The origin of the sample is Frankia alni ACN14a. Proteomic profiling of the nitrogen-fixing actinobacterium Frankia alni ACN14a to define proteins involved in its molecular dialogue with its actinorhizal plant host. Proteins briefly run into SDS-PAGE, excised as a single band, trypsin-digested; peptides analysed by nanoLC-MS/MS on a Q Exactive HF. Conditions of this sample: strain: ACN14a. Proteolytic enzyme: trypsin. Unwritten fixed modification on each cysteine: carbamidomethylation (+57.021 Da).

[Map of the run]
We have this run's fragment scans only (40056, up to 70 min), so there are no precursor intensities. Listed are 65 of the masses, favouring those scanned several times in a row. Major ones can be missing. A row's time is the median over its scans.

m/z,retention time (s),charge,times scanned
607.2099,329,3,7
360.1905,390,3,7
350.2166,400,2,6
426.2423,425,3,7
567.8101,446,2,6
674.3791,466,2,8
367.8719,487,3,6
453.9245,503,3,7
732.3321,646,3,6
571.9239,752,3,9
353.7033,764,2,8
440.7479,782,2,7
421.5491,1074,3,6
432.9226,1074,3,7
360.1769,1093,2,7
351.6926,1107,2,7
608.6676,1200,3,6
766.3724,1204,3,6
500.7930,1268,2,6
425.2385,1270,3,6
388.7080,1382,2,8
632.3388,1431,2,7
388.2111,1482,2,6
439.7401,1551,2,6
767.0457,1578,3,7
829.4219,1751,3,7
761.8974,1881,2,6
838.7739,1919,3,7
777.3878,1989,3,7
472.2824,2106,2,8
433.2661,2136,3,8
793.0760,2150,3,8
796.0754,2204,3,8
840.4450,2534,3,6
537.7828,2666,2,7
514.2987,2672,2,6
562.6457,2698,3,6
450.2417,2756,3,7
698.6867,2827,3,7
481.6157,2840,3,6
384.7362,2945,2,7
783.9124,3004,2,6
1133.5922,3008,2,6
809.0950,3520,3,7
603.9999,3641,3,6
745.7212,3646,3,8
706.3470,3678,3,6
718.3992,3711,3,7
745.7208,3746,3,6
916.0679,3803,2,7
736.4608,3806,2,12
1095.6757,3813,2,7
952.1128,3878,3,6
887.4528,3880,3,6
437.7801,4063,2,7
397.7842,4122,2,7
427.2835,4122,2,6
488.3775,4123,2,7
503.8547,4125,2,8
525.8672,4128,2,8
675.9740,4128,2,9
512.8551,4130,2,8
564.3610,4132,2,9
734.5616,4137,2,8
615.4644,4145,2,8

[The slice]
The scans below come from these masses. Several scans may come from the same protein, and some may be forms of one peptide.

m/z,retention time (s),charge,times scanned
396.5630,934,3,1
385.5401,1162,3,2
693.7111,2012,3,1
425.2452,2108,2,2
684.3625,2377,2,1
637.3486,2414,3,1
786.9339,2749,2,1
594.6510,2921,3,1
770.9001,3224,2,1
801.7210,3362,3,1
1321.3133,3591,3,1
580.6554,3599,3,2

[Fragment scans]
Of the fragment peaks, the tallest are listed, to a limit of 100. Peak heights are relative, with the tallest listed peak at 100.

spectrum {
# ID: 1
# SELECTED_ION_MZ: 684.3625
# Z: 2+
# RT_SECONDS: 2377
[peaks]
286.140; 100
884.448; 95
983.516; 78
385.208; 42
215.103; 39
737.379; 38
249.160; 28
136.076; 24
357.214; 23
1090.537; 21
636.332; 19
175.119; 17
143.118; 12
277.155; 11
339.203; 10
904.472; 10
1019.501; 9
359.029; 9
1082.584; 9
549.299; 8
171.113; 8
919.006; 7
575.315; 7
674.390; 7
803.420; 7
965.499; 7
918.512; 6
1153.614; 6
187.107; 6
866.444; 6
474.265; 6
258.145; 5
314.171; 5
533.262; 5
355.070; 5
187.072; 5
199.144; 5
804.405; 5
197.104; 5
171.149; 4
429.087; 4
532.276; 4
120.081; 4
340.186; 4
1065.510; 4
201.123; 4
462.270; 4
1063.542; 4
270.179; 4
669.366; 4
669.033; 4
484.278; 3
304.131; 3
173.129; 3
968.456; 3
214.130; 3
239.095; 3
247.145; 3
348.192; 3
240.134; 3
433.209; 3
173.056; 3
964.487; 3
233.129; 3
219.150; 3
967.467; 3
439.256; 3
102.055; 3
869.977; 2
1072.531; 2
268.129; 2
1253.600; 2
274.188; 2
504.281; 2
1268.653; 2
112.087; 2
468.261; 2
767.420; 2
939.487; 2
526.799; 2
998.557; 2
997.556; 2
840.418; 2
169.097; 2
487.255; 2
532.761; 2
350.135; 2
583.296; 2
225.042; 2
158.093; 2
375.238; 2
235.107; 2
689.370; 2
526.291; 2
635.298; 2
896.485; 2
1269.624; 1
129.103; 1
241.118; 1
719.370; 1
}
What each peak is:
m/z 175.119: y1+ +R
m/z 274.188: y2+ +V
m/z 375.238: y3+ +T
m/z 462.270: y4+ +S
m/z 549.299: y5+ +S
m/z 636.332: y6+ +S
m/z 737.379: y7+ +T
m/z 884.448: y8+ +F
m/z 983.516: y9+ +V
m/z 1082.584: y10+ +V
m/z 1153.614: y11+ +A
m/z 1268.653: y12+ +D
m/z 215.103: b2+ +VD
m/z 286.140: b3+ +A
m/z 385.208: b4+ +V
m/z 484.278: b5+ +V
m/z 158.093: y1-NH3+
m/z 532.276: y5-NH3+
m/z 719.370: y7-H2O+
m/z 866.444: y8-H2O+
m/z 965.499: y9-H2O+
m/z 268.129: b3-H2O+
m/z 187.107: a2+
m/z 258.145: a3+
m/z 357.214: a4+
m/z 143.118: int. AV-CO
m/z 171.113: int. AV
m/z 171.149: int. VV-CO
m/z 173.129: int. TV-CO
m/z 187.072: int. DA
m/z 199.144: int. VV
m/z 201.123: int. TV
m/z 219.150: int. VF-CO
m/z 247.145: int. VF
m/z 270.179: int. AVV
m/z 112.087: Imm-R-NH3
m/z 120.081: Imm-F
Best match: VDAVVFTSSSTVR (prob. 0.99)
Source protein: Uroporphyrin-III C-methyltransferase (hemD, Q0RS15)
Likely also present: LYADTEVTGLER (2+, m/z 683.85): b2+ 277.155, b3+ 348.192, y4+ 474.265, y5+ 575.315, y8+ 904.472, y9+ 1019.501, y10+ 1090.537, y11+ 1253.600

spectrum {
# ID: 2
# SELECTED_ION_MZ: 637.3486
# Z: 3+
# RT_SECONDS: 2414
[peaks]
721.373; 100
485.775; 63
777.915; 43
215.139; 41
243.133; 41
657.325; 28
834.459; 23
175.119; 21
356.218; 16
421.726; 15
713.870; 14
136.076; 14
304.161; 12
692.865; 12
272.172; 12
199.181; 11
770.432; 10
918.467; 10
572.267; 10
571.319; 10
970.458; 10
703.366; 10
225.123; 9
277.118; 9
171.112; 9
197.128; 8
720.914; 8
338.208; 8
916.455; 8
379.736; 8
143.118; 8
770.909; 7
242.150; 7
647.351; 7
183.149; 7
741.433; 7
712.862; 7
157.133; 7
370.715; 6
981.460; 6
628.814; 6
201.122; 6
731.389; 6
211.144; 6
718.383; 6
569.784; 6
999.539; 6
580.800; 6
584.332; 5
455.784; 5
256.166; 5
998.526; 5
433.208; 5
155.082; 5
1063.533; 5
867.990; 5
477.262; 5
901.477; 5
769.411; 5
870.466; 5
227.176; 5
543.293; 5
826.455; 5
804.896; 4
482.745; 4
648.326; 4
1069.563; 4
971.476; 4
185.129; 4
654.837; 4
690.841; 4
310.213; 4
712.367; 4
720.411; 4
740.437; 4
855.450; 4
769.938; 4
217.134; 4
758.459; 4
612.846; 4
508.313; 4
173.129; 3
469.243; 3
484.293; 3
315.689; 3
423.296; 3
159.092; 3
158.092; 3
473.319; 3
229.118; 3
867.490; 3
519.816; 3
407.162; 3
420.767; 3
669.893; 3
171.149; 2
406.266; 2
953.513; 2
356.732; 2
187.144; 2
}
What each peak is:
m/z 473.319: y4+
m/z 758.459: y6+ +RE
m/z 379.736: y6++
m/z 485.775: y8++ +PD
m/z 543.293: y9++ +D
m/z 692.865: y12++ +IGE
m/z 721.373: y13++ +G
m/z 777.915: y14++ +I
m/z 834.459: y15++ +L
m/z 243.133: b2+ +EL
m/z 356.218: b3+ +L
m/z 654.837: b12++
m/z 741.433: y6-NH3+
m/z 953.513: y8-NH3+
m/z 477.262: y8-NH3++
m/z 712.367: y13-H2O++
m/z 712.862: y13-NH3++
m/z 769.411: y14-NH3++
m/z 225.123: b2-H2O+
m/z 338.208: b3-H2O+
m/z 508.313: b5-H2O+
m/z 215.139: a2+
m/z 143.118: int. IG-CO
m/z 171.112: int. IG
m/z 199.181: int. LL-CO
m/z 227.176: int. LL
Best match: ELLIGIGEDPDREGLRK (prob. 0.99)
Source protein: GTP cyclohydrolase 1 (folE2, Q0RBH4)

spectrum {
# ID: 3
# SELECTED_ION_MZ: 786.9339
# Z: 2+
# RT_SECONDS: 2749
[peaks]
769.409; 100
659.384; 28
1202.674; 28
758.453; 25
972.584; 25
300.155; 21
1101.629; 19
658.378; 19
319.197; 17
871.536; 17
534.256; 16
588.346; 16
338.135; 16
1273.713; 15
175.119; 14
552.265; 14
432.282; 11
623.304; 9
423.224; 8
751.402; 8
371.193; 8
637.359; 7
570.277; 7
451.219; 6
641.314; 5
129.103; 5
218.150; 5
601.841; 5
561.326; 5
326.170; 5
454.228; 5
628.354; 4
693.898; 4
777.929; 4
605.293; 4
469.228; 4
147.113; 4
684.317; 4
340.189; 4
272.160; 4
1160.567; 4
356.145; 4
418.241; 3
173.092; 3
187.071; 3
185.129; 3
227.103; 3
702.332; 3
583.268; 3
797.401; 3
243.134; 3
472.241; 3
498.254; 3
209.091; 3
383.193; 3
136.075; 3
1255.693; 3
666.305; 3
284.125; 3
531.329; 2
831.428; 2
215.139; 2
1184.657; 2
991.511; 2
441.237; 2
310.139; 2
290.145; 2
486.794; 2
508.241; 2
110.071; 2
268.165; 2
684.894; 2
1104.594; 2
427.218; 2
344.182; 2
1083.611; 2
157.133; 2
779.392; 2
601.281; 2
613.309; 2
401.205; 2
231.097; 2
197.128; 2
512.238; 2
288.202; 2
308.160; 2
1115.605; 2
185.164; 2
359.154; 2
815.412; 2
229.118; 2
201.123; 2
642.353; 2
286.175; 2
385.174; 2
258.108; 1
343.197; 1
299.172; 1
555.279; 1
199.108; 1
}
What each peak is:
m/z 175.119: y1+ +R
m/z 290.145: y2+ +D
m/z 418.241: y3+ +K
m/z 531.329: y4+ +L
m/z 588.346: y5+ +G
m/z 659.384: y6+ +A
m/z 758.453: y7+ +V
m/z 871.536: y8+ +L
m/z 972.584: y9+ +T
m/z 486.794: y9++
m/z 1101.629: y10+ +E
m/z 1202.674: y11+ +T
m/z 601.841: y11++
m/z 1273.713: y12+ +A
m/z 637.359: y12++
m/z 693.898: y13++ +I
m/z 187.071: b2+ +AD
m/z 300.155: b3+ +I
m/z 371.193: b4+ +A
m/z 472.241: b5+ +T
m/z 601.281: b6+ +E
m/z 702.332: b7+ +T
m/z 815.412: b8+ +L
m/z 1083.611: y10-H2O+
m/z 1184.657: y11-H2O+
m/z 1255.693: y12-H2O+
m/z 628.354: y12-H2O++
m/z 684.894: y13-H2O++
m/z 454.228: b5-H2O+
m/z 583.268: b6-H2O+
m/z 684.317: b7-H2O+
m/z 797.401: b8-H2O+
m/z 272.160: a3+
m/z 343.197: a4+
m/z 777.929: precursor-H2O++
m/z 157.133: int. IA-CO
m/z 173.092: int. AT
m/z 185.129: int. IA
m/z 197.128: int. TL-H2O
m/z 201.123: int. DI-CO
m/z 215.139: int. TL
m/z 229.118: int. DI
m/z 231.097: int. TE
m/z 268.165: int. IAT-H2O
m/z 286.175: int. IAT
m/z 326.170: int. ETL-H2O
m/z 344.182: int. ETL
m/z 401.205: int. DIAT
Best match: ADIATETLVAGLKDR (prob. 0.99)
Source protein: Uroporphyrin-III C-methyltransferase (hemD, Q0RS15)

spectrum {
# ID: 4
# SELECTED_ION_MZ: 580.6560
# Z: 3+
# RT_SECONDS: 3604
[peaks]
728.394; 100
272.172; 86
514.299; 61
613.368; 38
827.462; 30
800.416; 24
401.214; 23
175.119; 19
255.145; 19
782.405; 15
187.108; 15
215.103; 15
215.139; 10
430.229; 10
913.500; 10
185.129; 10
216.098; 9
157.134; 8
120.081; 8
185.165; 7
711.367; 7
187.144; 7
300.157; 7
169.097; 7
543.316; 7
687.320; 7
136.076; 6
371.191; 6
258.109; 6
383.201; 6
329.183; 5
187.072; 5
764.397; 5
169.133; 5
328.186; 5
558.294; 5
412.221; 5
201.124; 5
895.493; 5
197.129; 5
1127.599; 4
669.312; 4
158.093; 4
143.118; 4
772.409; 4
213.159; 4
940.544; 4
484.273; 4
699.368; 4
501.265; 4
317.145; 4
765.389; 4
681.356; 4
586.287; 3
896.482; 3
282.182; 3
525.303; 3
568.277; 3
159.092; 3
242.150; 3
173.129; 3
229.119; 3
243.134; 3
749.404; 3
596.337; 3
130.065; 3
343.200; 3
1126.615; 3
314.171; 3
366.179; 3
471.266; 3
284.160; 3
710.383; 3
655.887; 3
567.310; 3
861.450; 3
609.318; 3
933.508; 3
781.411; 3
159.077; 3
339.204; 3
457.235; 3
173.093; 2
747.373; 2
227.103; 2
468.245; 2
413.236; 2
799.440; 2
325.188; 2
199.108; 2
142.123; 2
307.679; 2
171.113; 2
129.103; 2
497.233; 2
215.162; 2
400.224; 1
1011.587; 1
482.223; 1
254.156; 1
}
What each peak is:
m/z 175.119: y1+ +R
m/z 272.172: y2+ +P
m/z 401.214: y3+ +E
m/z 514.299: y4+ +L
m/z 613.368: y5+ +V
m/z 728.394: y6+ +D
m/z 827.462: y7+ +V
m/z 940.544: y8+ +L
m/z 1011.587: y9+ +A
m/z 1126.615: y10+ +D
m/z 215.139: b2+ +LT
m/z 430.229: b4+ +SQ
m/z 543.316: b5+ +I
m/z 800.416: b8+ +ADA
m/z 913.500: b9+ +L
m/z 1127.599: b11+ +VD
m/z 158.093: y1-NH3+
m/z 255.145: y2-NH3+
m/z 383.201: y3-H2O+
m/z 710.383: y6-H2O+
m/z 197.129: b2-H2O+
m/z 284.160: b3-H2O+
m/z 412.221: b4-H2O+
m/z 525.303: b5-H2O+
m/z 596.337: b6-H2O+
m/z 711.367: b7-H2O+
m/z 782.405: b8-H2O+
m/z 895.493: b9-H2O+
m/z 187.144: a2+
m/z 157.134: int. IA-CO
m/z 159.077: int. AD-CO
m/z 185.129: int. IA
m/z 185.165: int. LV-CO
m/z 187.072: int. AD
m/z 187.108: int. VD-CO
m/z 199.108: int. EP-CO
m/z 213.159: int. LV
m/z 215.103: int. VD
m/z 216.098: int. SQ
m/z 227.103: int. EP
m/z 242.150: int. QI
m/z 243.134: int. LE
m/z 258.109: int. ADA
m/z 300.157: int. IAD
m/z 314.171: int. VDV
m/z 317.145: int. TSQ
m/z 328.186: int. LVD
m/z 329.183: int. SQI
m/z 371.191: int. IADA
Best match: LTSQIADALVDVLEPR (prob. 0.99)
Source protein: GTP cyclohydrolase 1 (folE2, Q0RBH4)

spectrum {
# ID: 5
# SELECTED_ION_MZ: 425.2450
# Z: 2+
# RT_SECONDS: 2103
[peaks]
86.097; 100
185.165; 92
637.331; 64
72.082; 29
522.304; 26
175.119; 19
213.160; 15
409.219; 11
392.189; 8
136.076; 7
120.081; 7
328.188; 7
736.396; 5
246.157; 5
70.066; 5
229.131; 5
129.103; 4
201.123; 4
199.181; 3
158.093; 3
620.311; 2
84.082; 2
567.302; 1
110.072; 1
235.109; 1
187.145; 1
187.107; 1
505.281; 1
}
What each peak is:
m/z 175.119: y1+ +R
m/z 246.157: y2+ +A
m/z 409.219: y3+ +Y
m/z 522.304: y4+ +L
m/z 637.331: y5+ +D
m/z 736.396: y6+ +V
m/z 213.160: b2+ +LV
m/z 328.188: b3+ +D
m/z 158.093: y1-NH3+
m/z 229.131: y2-NH3+
m/z 392.189: y3-NH3+
m/z 505.281: y4-NH3+
m/z 185.165: a2+
m/z 235.109: int. YA
m/z 72.082: Imm-V
m/z 86.097: Imm-L/I
m/z 136.076: Imm-Y
Best match: LVDLYAR (prob. 0.99)
Source protein: GTP cyclohydrolase 1 (folE2, Q0RBH4)

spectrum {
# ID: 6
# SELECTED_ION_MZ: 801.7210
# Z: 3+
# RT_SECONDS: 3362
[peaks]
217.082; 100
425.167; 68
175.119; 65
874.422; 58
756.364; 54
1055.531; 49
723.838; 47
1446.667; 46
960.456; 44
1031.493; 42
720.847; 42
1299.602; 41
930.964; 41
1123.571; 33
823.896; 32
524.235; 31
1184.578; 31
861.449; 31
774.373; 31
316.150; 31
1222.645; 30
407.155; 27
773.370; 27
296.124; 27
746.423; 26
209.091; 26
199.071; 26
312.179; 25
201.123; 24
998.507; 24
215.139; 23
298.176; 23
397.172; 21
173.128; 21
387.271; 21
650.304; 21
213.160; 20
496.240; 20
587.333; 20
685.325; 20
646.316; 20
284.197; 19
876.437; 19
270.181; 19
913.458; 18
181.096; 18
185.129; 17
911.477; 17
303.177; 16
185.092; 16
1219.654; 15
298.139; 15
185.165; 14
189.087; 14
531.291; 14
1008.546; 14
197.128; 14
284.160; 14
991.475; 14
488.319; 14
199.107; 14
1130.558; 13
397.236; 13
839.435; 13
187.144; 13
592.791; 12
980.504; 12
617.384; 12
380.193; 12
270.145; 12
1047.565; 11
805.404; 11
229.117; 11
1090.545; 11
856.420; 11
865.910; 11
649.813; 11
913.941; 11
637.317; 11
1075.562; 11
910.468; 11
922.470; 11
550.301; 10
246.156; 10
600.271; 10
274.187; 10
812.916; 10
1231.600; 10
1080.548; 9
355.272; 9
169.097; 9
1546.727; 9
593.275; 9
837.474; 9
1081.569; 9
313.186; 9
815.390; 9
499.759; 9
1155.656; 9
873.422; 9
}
What each peak is:
m/z 175.119: y1+ +R
m/z 274.187: y2+ +V
m/z 387.271: y3+ +L
m/z 617.384: y5+ +MV
m/z 746.423: y6+ +E
m/z 861.449: y7+ +D
m/z 998.507: y8+ +H
m/z 499.759: y8++
m/z 1055.531: y9+ +G
m/z 1184.578: y10+ +E
m/z 592.791: y10++
m/z 1299.602: y11+ +D
m/z 650.304: y11++
m/z 1446.667: y12+ +F
m/z 723.838: y12++
m/z 773.370: y13++ +V
m/z 823.896: y14++ +T
m/z 874.422: y15++ +T
m/z 930.964: y16++ +L
m/z 980.504: y17++ +V
m/z 815.390: y14-NH3++
m/z 865.910: y15-NH3++
m/z 209.091: b2-H2O+
m/z 296.124: b3-H2O+
m/z 425.167: b4-H2O+
m/z 524.235: b5-H2O+
m/z 637.317: b6-H2O+
m/z 199.107: a2+
m/z 173.128: int. TV-CO
m/z 185.092: int. PS
m/z 185.165: int. VL-CO
m/z 187.144: int. LT-CO
m/z 189.087: int. SE-CO
m/z 197.128: int. LT-H2O
m/z 199.071: int. SE-H2O
m/z 201.123: int. TV
m/z 213.160: int. VL
m/z 215.139: int. LT
m/z 217.082: int. SE
m/z 229.117: int. EV
m/z 298.139: int. SEV-H2O
m/z 316.150: int. SEV
Best match: EPSEVLTTVFDEGHDEMVLVR selected as M+1 (prob. 0.99)
Source protein: GTP cyclohydrolase 1 (folE2, Q0RBH4)

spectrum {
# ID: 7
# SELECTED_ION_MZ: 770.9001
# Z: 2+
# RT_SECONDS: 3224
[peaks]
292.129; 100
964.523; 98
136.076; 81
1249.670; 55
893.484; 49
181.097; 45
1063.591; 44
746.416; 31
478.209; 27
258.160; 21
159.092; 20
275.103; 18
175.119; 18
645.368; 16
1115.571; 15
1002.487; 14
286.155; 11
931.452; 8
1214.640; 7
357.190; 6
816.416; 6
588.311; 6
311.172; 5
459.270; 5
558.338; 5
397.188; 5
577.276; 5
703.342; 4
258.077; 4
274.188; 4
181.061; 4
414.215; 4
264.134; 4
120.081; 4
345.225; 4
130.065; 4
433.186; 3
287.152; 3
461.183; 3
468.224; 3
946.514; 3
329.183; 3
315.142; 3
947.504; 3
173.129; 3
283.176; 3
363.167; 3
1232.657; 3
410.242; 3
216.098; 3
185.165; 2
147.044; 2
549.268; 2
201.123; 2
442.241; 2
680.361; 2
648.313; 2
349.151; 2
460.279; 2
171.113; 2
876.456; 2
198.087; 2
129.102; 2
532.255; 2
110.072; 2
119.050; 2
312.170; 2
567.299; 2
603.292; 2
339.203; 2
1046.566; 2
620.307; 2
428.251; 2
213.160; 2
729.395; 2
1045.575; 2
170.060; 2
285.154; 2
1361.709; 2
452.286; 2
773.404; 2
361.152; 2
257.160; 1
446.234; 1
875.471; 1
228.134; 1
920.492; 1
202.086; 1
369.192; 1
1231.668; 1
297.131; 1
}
What each peak is:
m/z 175.119: y1+ +R
m/z 274.188: y2+ +V
m/z 345.225: y3+ +A
m/z 459.270: y4+ +N
m/z 558.338: y5+ +V
m/z 645.368: y6+ +S
m/z 746.416: y7+ +T
m/z 893.484: y8+ +F
m/z 964.523: y9+ +A
m/z 1063.591: y10+ +V
m/z 1249.670: y11+ +W
m/z 292.129: b2+ +YQ
m/z 478.209: b3+ +W
m/z 577.276: b4+ +V
m/z 648.313: b5+ +A
m/z 257.160: y2-NH3+
m/z 442.241: y4-NH3+
m/z 729.395: y7-NH3+
m/z 875.471: y8-H2O+
m/z 876.456: y8-NH3+
m/z 946.514: y9-H2O+
m/z 947.504: y9-NH3+
m/z 1045.575: y10-H2O+
m/z 1046.566: y10-NH3+
m/z 1231.668: y11-H2O+
m/z 680.361: y12-H2O++
m/z 275.103: b2-NH3+
m/z 461.183: b3-NH3+
m/z 264.134: a2+
m/z 171.113: int. VA
m/z 258.160: int. WV-CO
m/z 285.154: int. VNA
m/z 286.155: int. WV
m/z 357.190: int. WVA
m/z 414.215: int. QWV
m/z 120.081: Imm-F
m/z 136.076: Imm-Y
m/z 159.092: Imm-W
Best match: YQWVAFTSVNAVR (prob. 0.99)
Source protein: Uroporphyrin-III C-methyltransferase (hemD, Q0RS15)

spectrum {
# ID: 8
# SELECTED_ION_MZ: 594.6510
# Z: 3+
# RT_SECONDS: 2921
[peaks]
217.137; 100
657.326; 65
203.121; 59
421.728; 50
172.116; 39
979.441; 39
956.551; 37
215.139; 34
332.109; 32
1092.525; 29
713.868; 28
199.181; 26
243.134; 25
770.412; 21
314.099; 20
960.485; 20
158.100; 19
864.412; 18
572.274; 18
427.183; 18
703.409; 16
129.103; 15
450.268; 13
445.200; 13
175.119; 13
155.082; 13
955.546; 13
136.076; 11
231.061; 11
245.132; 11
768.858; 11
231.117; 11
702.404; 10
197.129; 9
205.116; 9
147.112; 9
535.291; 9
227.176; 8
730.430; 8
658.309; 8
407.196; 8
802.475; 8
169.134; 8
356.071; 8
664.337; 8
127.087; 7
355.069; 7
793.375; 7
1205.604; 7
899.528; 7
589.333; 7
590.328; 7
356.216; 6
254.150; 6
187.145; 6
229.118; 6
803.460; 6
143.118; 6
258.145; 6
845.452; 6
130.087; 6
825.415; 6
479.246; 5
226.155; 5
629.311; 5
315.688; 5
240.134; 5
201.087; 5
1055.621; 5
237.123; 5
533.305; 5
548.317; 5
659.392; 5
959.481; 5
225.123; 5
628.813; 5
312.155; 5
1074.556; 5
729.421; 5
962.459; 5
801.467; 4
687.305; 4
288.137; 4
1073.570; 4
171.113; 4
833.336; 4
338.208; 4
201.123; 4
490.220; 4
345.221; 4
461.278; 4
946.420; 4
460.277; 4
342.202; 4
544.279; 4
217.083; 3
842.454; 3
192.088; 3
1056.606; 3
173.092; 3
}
Against scan 2, this peptide measures about 128.09 Da lighter. The peaks in common include that scan's b2+ and b3+. Moved by the same mass, divided by the ion's charge: that scan's y4+ to 345.221 (y3+ here), y6++ to 315.688 (y5++ here), y8++ to 421.728 (y7++ here), y9++ to 479.246 (y8++ here), y12++ to 628.813 (y11++ here).
What each peak is:
m/z 175.119: y1+ +R
m/z 345.221: y3+ +GL
m/z 315.688: y5++ +RE
m/z 842.454: y7+ +PD
m/z 421.728: y7++
m/z 479.246: y8++ +D
m/z 572.274: y10++ +GE
m/z 628.813: y11++ +I
m/z 657.326: y12++ +G
m/z 713.868: y13++ +I
m/z 770.412: y14++ +L
m/z 243.134: b2+ +EL
m/z 356.216: b3+ +L
m/z 825.415: y7-NH3+
m/z 225.123: b2-H2O+
m/z 338.208: b3-H2O+
m/z 215.139: a2+
m/z 629.311: y11++ M+1
Best match: ELLIGIGEDPDREGLR (prob. 0.99)
Source protein: GTP cyclohydrolase 1 (folE2, Q0RBH4)
Likely also present: MIDDTLLDAEEKMEK (3+, m/z 594.28): y1+ 147.112, b2+ 245.132, y3+ 407.196, y4+ 535.291, y5+ 664.337, y6+ 793.375, y7+ 864.412, y8+ 979.441, y9+ 1092.525, y10+ 1205.604

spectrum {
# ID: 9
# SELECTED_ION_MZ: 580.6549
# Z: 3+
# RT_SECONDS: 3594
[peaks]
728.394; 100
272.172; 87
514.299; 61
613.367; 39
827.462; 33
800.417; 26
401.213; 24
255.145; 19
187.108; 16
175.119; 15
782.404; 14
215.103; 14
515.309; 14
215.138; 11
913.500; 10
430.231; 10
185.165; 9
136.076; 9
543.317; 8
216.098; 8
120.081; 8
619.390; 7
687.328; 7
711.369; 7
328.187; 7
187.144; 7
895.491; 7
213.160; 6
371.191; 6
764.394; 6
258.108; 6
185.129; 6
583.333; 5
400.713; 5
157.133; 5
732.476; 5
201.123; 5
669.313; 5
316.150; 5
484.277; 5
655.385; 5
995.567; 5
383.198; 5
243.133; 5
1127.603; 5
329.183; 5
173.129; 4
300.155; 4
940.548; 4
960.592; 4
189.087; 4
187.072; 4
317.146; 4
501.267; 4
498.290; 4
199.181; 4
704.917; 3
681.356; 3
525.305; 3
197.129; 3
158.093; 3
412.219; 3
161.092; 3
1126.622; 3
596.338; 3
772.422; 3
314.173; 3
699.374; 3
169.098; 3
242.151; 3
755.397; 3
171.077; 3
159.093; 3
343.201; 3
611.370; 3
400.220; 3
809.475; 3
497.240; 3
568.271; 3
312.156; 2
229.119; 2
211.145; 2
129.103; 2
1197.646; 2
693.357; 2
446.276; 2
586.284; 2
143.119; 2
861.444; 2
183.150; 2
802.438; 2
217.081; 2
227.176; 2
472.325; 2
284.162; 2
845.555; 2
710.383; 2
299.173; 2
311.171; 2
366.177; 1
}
The same precursor as scan 4 and at about the same time. Recurring here: scan 4's y1+, y2+, y3+, y4+, y5+, y6+, y7+ and y8+.
What each peak is:
m/z 175.119: y1+ +R
m/z 272.172: y2+ +P
m/z 401.213: y3+ +E
m/z 514.299: y4+ +L
m/z 613.367: y5+ +V
m/z 728.394: y6+ +D
m/z 827.462: y7+ +V
m/z 940.548: y8+ +L
m/z 1197.646: y11+ +ADA
m/z 215.138: b2+ +LT
m/z 430.231: b4+ +SQ
m/z 543.317: b5+ +I
m/z 800.417: b8+ +ADA
m/z 913.500: b9+ +L
m/z 1127.603: b11+ +VD
m/z 158.093: y1-NH3+
m/z 255.145: y2-NH3+
m/z 710.383: y6-H2O+
m/z 197.129: b2-H2O+
m/z 284.162: b3-H2O+
m/z 412.219: b4-H2O+
m/z 525.305: b5-H2O+
m/z 596.338: b6-H2O+
m/z 711.369: b7-H2O+
m/z 782.404: b8-H2O+
m/z 895.491: b9-H2O+
m/z 187.144: a2+
m/z 772.422: a8+
m/z 157.133: int. IA-CO
m/z 161.092: int. TS-CO
m/z 171.077: int. TS-H2O
m/z 185.129: int. IA
m/z 185.165: int. LV-CO
m/z 187.072: int. AD
m/z 187.108: int. VD-CO
m/z 189.087: int. TS
m/z 213.160: int. LV
m/z 215.103: int. VD
m/z 216.098: int. SQ
m/z 242.151: int. QI
m/z 243.133: int. LE
m/z 258.108: int. ADA
m/z 300.155: int. IAD
m/z 311.171: int. SQI-H2O
m/z 314.173: int. VDV
m/z 317.146: int. TSQ
m/z 328.187: int. LVD
m/z 329.183: int. SQI
m/z 371.191: int. IADA
m/z 400.220: int. SQIA
Best match: LTSQIADALVDVLEPR (prob. 0.99)
Source protein: GTP cyclohydrolase 1 (folE2, Q0RBH4)
Likely also present: LSDLLFILAR (2+, m/z 580.86): b2+ 201.123, b3+ 316.150, y4+ 472.325, y5+ 619.390, y6+ 732.476, y8+ 960.592

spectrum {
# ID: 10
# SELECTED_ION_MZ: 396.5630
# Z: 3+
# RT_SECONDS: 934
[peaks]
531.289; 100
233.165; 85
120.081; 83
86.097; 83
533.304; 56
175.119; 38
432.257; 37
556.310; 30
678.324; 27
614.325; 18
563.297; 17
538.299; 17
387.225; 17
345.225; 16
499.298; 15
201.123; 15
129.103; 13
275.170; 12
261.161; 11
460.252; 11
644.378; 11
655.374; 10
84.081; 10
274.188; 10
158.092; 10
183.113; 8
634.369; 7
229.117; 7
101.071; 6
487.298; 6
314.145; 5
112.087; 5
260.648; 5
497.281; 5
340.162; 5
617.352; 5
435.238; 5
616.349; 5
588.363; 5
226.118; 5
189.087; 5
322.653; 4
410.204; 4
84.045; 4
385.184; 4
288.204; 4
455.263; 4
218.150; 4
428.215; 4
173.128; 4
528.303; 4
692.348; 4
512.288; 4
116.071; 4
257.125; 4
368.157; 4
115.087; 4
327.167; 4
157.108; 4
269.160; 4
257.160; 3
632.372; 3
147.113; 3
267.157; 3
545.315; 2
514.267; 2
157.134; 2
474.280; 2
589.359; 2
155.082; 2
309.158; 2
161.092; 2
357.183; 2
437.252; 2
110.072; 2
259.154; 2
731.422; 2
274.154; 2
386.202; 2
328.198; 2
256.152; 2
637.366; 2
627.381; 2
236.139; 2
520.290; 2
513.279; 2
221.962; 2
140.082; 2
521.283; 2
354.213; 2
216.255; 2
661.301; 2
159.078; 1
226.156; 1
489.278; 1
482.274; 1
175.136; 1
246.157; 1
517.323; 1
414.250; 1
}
What each peak is:
m/z 175.119: y1+ +R
m/z 274.188: y2+ +V
m/z 345.225: y3+ +A
m/z 432.257: y4+ +S
m/z 533.304: y5+ +T
m/z 267.157: y5++
m/z 632.372: y6+ +V
m/z 226.156: b2+ +KP
m/z 354.213: b4+ +GA
m/z 455.263: b5+ +T
m/z 556.310: b6+ +T
m/z 655.374: b7+ +V
m/z 157.108: y1-H2O+
m/z 158.092: y1-NH3+
m/z 257.160: y2-NH3+
m/z 414.250: y4-H2O+
m/z 521.283: y11-H2O++
m/z 437.252: b5-H2O+
m/z 538.299: b6-H2O+
m/z 637.366: b7-H2O+
m/z 627.381: a7+
m/z 226.118: int. PGA
m/z 327.167: int. PGAT
m/z 428.215: int. PGATT
m/z 84.081: Imm-K-NH3
m/z 112.087: Imm-R-NH3
Best match: KPGATTVTSAVR (prob. 0.99)
Source protein: GTP cyclohydrolase 1 (folE2, Q0RBH4)

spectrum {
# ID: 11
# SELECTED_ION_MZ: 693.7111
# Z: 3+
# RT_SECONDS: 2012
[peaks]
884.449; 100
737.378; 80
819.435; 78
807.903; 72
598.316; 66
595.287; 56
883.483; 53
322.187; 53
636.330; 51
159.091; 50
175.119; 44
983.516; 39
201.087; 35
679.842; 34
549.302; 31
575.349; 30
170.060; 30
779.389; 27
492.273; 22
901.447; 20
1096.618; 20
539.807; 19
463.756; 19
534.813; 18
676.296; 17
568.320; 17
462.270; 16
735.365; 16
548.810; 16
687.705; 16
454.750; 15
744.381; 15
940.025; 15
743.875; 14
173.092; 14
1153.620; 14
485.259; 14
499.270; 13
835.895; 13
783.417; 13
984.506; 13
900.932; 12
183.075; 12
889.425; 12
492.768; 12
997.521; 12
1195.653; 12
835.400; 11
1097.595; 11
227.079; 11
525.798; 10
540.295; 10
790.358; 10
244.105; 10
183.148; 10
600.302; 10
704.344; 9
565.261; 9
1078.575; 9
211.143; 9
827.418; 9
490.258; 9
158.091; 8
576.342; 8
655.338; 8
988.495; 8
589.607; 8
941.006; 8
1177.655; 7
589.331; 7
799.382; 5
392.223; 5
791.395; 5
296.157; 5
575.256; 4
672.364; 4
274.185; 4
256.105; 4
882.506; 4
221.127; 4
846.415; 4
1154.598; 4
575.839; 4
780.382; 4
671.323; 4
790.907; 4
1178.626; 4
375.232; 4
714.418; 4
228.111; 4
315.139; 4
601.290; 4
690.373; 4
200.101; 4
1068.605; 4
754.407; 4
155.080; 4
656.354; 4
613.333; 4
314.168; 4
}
Relative to scan 1, this peptide measures about 711.40 Da heavier. Shared peaks include scan 1's y3+, y4+, y5+, y6+, y7+, y8+, y9+ and y11+. Shifted by that mass: scan 1's b4+ to 1096.618 (b11+ here).
What each peak is:
m/z 175.119: y1+ +R
m/z 274.185: y2+ +V
m/z 375.232: y3+ +T
m/z 462.270: y4+ +S
m/z 549.302: y5+ +S
m/z 636.330: y6+ +S
m/z 737.378: y7+ +T
m/z 884.449: y8+ +F
m/z 983.516: y9+ +V
m/z 1153.620: y11+ +AV
m/z 819.435: y16++
m/z 883.483: y17++ +K
m/z 940.025: y18++ +L
m/z 201.087: b2+ +EA
m/z 314.168: b3+ +L
m/z 463.756: b9++
m/z 499.270: b10++ +A
m/z 1096.618: b11+ +V
m/z 548.810: b11++
m/z 158.091: y1-NH3+
m/z 183.075: b2-H2O+
m/z 296.157: b3-H2O+
m/z 454.750: b9-H2O++
m/z 539.807: b11-H2O++
m/z 540.295: b11-NH3++
m/z 1177.655: b12-H2O+
m/z 589.331: b12-H2O++
m/z 173.092: a2+
m/z 687.705: precursor-H2O+++
Best match: EALKGGRVDAVVFTSSSTVR (prob. 0.99)
Source protein: Uroporphyrin-III C-methyltransferase (hemD, Q0RS15)

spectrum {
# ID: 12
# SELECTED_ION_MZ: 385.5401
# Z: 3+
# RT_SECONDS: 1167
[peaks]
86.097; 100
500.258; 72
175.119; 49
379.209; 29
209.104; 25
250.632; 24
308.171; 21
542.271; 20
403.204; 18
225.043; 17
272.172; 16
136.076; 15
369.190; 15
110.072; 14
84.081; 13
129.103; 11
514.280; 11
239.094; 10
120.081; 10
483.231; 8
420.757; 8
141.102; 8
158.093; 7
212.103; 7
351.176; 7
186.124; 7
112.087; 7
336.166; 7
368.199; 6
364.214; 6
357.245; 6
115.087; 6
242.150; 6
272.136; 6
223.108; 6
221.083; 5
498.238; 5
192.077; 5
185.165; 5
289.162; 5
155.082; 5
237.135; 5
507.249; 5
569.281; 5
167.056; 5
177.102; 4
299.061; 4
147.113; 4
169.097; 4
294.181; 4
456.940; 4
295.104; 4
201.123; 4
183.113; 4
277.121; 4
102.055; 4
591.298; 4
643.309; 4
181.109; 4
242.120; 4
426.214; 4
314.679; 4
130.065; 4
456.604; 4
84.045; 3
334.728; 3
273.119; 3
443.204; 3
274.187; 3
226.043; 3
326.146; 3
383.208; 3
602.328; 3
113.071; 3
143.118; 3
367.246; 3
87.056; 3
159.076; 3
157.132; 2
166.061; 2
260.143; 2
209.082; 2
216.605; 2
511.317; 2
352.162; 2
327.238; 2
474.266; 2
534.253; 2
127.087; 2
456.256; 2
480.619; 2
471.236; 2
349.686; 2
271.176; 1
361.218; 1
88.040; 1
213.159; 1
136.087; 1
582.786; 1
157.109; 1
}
What each peak is:
m/z 175.119: y1+ +R
m/z 289.162: y2+ +N
m/z 403.204: y3+ +N
m/z 500.258: y4+ +P
m/z 250.632: y4++
m/z 209.104: b2+ +AH
m/z 308.171: b3+ +V
m/z 379.209: b4+ +A
m/z 542.271: b5+ +Y
m/z 157.109: y1-H2O+
m/z 158.093: y1-NH3+
m/z 272.136: y2-NH3+
m/z 483.231: y4-NH3+
m/z 242.120: y4-NH3++
m/z 181.109: a2+
m/z 514.280: a5+
m/z 212.103: int. PN
m/z 237.135: int. HV
m/z 326.146: int. PNN
m/z 471.236: int. HVAY
m/z 86.097: Imm-L/I
m/z 87.056: Imm-N
m/z 110.072: Imm-H
m/z 112.087: Imm-R-NH3
m/z 136.076: Imm-Y
Best match: AHVAYIPNNR (prob. 0.99)
Source protein: GTP cyclohydrolase 1 (folE2, Q0RBH4)

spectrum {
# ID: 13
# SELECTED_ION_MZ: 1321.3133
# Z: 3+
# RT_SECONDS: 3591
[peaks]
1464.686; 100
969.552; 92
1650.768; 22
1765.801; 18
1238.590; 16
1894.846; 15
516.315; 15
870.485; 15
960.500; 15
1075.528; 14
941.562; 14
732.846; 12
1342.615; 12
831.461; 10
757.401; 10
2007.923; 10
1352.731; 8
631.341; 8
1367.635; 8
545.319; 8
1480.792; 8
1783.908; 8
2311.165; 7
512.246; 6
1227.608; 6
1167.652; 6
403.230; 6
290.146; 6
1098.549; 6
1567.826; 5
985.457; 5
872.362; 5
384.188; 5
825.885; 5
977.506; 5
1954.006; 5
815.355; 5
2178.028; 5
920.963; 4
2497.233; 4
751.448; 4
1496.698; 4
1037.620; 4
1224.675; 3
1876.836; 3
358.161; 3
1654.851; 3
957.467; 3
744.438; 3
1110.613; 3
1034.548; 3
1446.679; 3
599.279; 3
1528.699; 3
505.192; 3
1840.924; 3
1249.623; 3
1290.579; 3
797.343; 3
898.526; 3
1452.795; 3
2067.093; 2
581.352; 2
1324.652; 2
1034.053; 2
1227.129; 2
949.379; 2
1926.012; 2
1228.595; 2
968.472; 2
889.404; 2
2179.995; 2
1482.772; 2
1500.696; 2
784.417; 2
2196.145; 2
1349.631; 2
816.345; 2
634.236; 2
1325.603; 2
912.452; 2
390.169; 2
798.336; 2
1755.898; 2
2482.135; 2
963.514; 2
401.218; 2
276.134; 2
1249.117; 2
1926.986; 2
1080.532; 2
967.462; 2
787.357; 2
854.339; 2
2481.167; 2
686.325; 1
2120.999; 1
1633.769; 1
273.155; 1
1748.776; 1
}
What each peak is:
m/z 290.146: y2+ +DR
m/z 403.230: y3+ +L
m/z 516.315: y4+ +L
m/z 631.341: y5+ +D
m/z 831.461: y7+ +SL
m/z 960.500: y8+ +E
m/z 1075.528: y9+ +D
m/z 1238.590: y10+ +Y
m/z 1367.635: y11+ +E
m/z 1464.686: y12+ +P
m/z 732.846: y12++
m/z 1650.768: y13+ +W
m/z 825.885: y13++
m/z 1765.801: y14+ +D
m/z 1894.846: y15+ +E
m/z 2007.923: y16+ +L
m/z 2120.999: y17+ +L
m/z 2178.028: y18+ +G
m/z 1496.698: y26++
m/z 276.134: b3+ +AFG
m/z 545.319: b5+ +IR
m/z 757.401: b7+ +PD
m/z 870.485: b8+ +L
m/z 969.552: b9+ +V
m/z 1167.652: b11+ +PT
m/z 1224.675: b12+ +G
m/z 1352.731: b13+ +Q
m/z 1480.792: b14+ +Q
m/z 1567.826: b15+ +S
m/z 784.417: b15++
m/z 1654.851: b16+ +S
m/z 1783.908: b17+ +E
m/z 1840.924: b18+ +G
m/z 920.963: b18++
m/z 1954.006: b19+ +L
m/z 977.506: b19++
m/z 2067.093: b20+ +L
m/z 1034.053: b20++
m/z 2196.145: b21+ +E
m/z 2311.165: b22+ +D
m/z 2497.233: b23+ +W
m/z 1249.117: b23++
m/z 1349.631: y11-H2O+
m/z 1446.679: y12-H2O+
m/z 1748.776: y14-NH3+
m/z 1876.836: y15-H2O+
m/z 912.452: b18-NH3++
m/z 941.562: a9+
m/z 1452.795: a14+
m/z 1755.898: a17+
m/z 1926.012: a19+
m/z 358.161: int. LED
m/z 384.188: int. PTGQ
m/z 390.169: int. PEY
m/z 505.192: int. PEYD
m/z 512.246: int. PTGQQ
m/z 599.279: int. PTGQQS
m/z 634.236: int. PEYDE
m/z 1034.548: b20++ M+1
m/z 1249.623: b23++ M+1
Best match: AFGIRPDLVPTGQQSSEGLLEDWPEYDESLDLLDR selected as M+1 (prob. 0.99)
Source protein: Uroporphyrin-III C-methyltransferase (hemD, Q0RS15)

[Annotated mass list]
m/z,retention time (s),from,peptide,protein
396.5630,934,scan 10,KPGATTVTSAVR,folE2
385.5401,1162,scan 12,AHVAYIPNNR,folE2
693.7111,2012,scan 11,EALKGGRVDAVVFTSSSTVR,hemD
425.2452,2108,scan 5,LVDLYAR,folE2
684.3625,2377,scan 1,VDAVVFTSSSTVR,hemD
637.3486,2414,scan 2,ELLIGIGEDPDREGLRK,folE2
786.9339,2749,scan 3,ADIATETLVAGLKDR,hemD
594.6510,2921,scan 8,ELLIGIGEDPDREGLR,folE2
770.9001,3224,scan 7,YQWVAFTSVNAVR,hemD
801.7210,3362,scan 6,EPSEVLTTVFDEGHDEMVLVR selected as M+1,folE2
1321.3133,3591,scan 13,AFGIRPDLVPTGQQSSEGLLEDWPEYDESLDLLDR selected as M+1,hemD
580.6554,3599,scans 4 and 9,LTSQIADALVDVLEPR,folE2

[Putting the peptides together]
- Scans 1, 3, 7, 11 and 13: 5 peptides of Uroporphyrin-III C-methyltransferase (hemD, Q0RS15). These scans cover residues 384-396, 430-464, 470-484 and 508-527 of its 606 residues.
- Scans 2, 4, 5, 6, 8, 9, 10 and 12: 7 peptides of GTP cyclohydrolase 1 (folE2, Q0RBH4). These scans cover residues 7-23, 42-62, 81-90, 102-108, 116-131 and 151-162 of its 183 residues.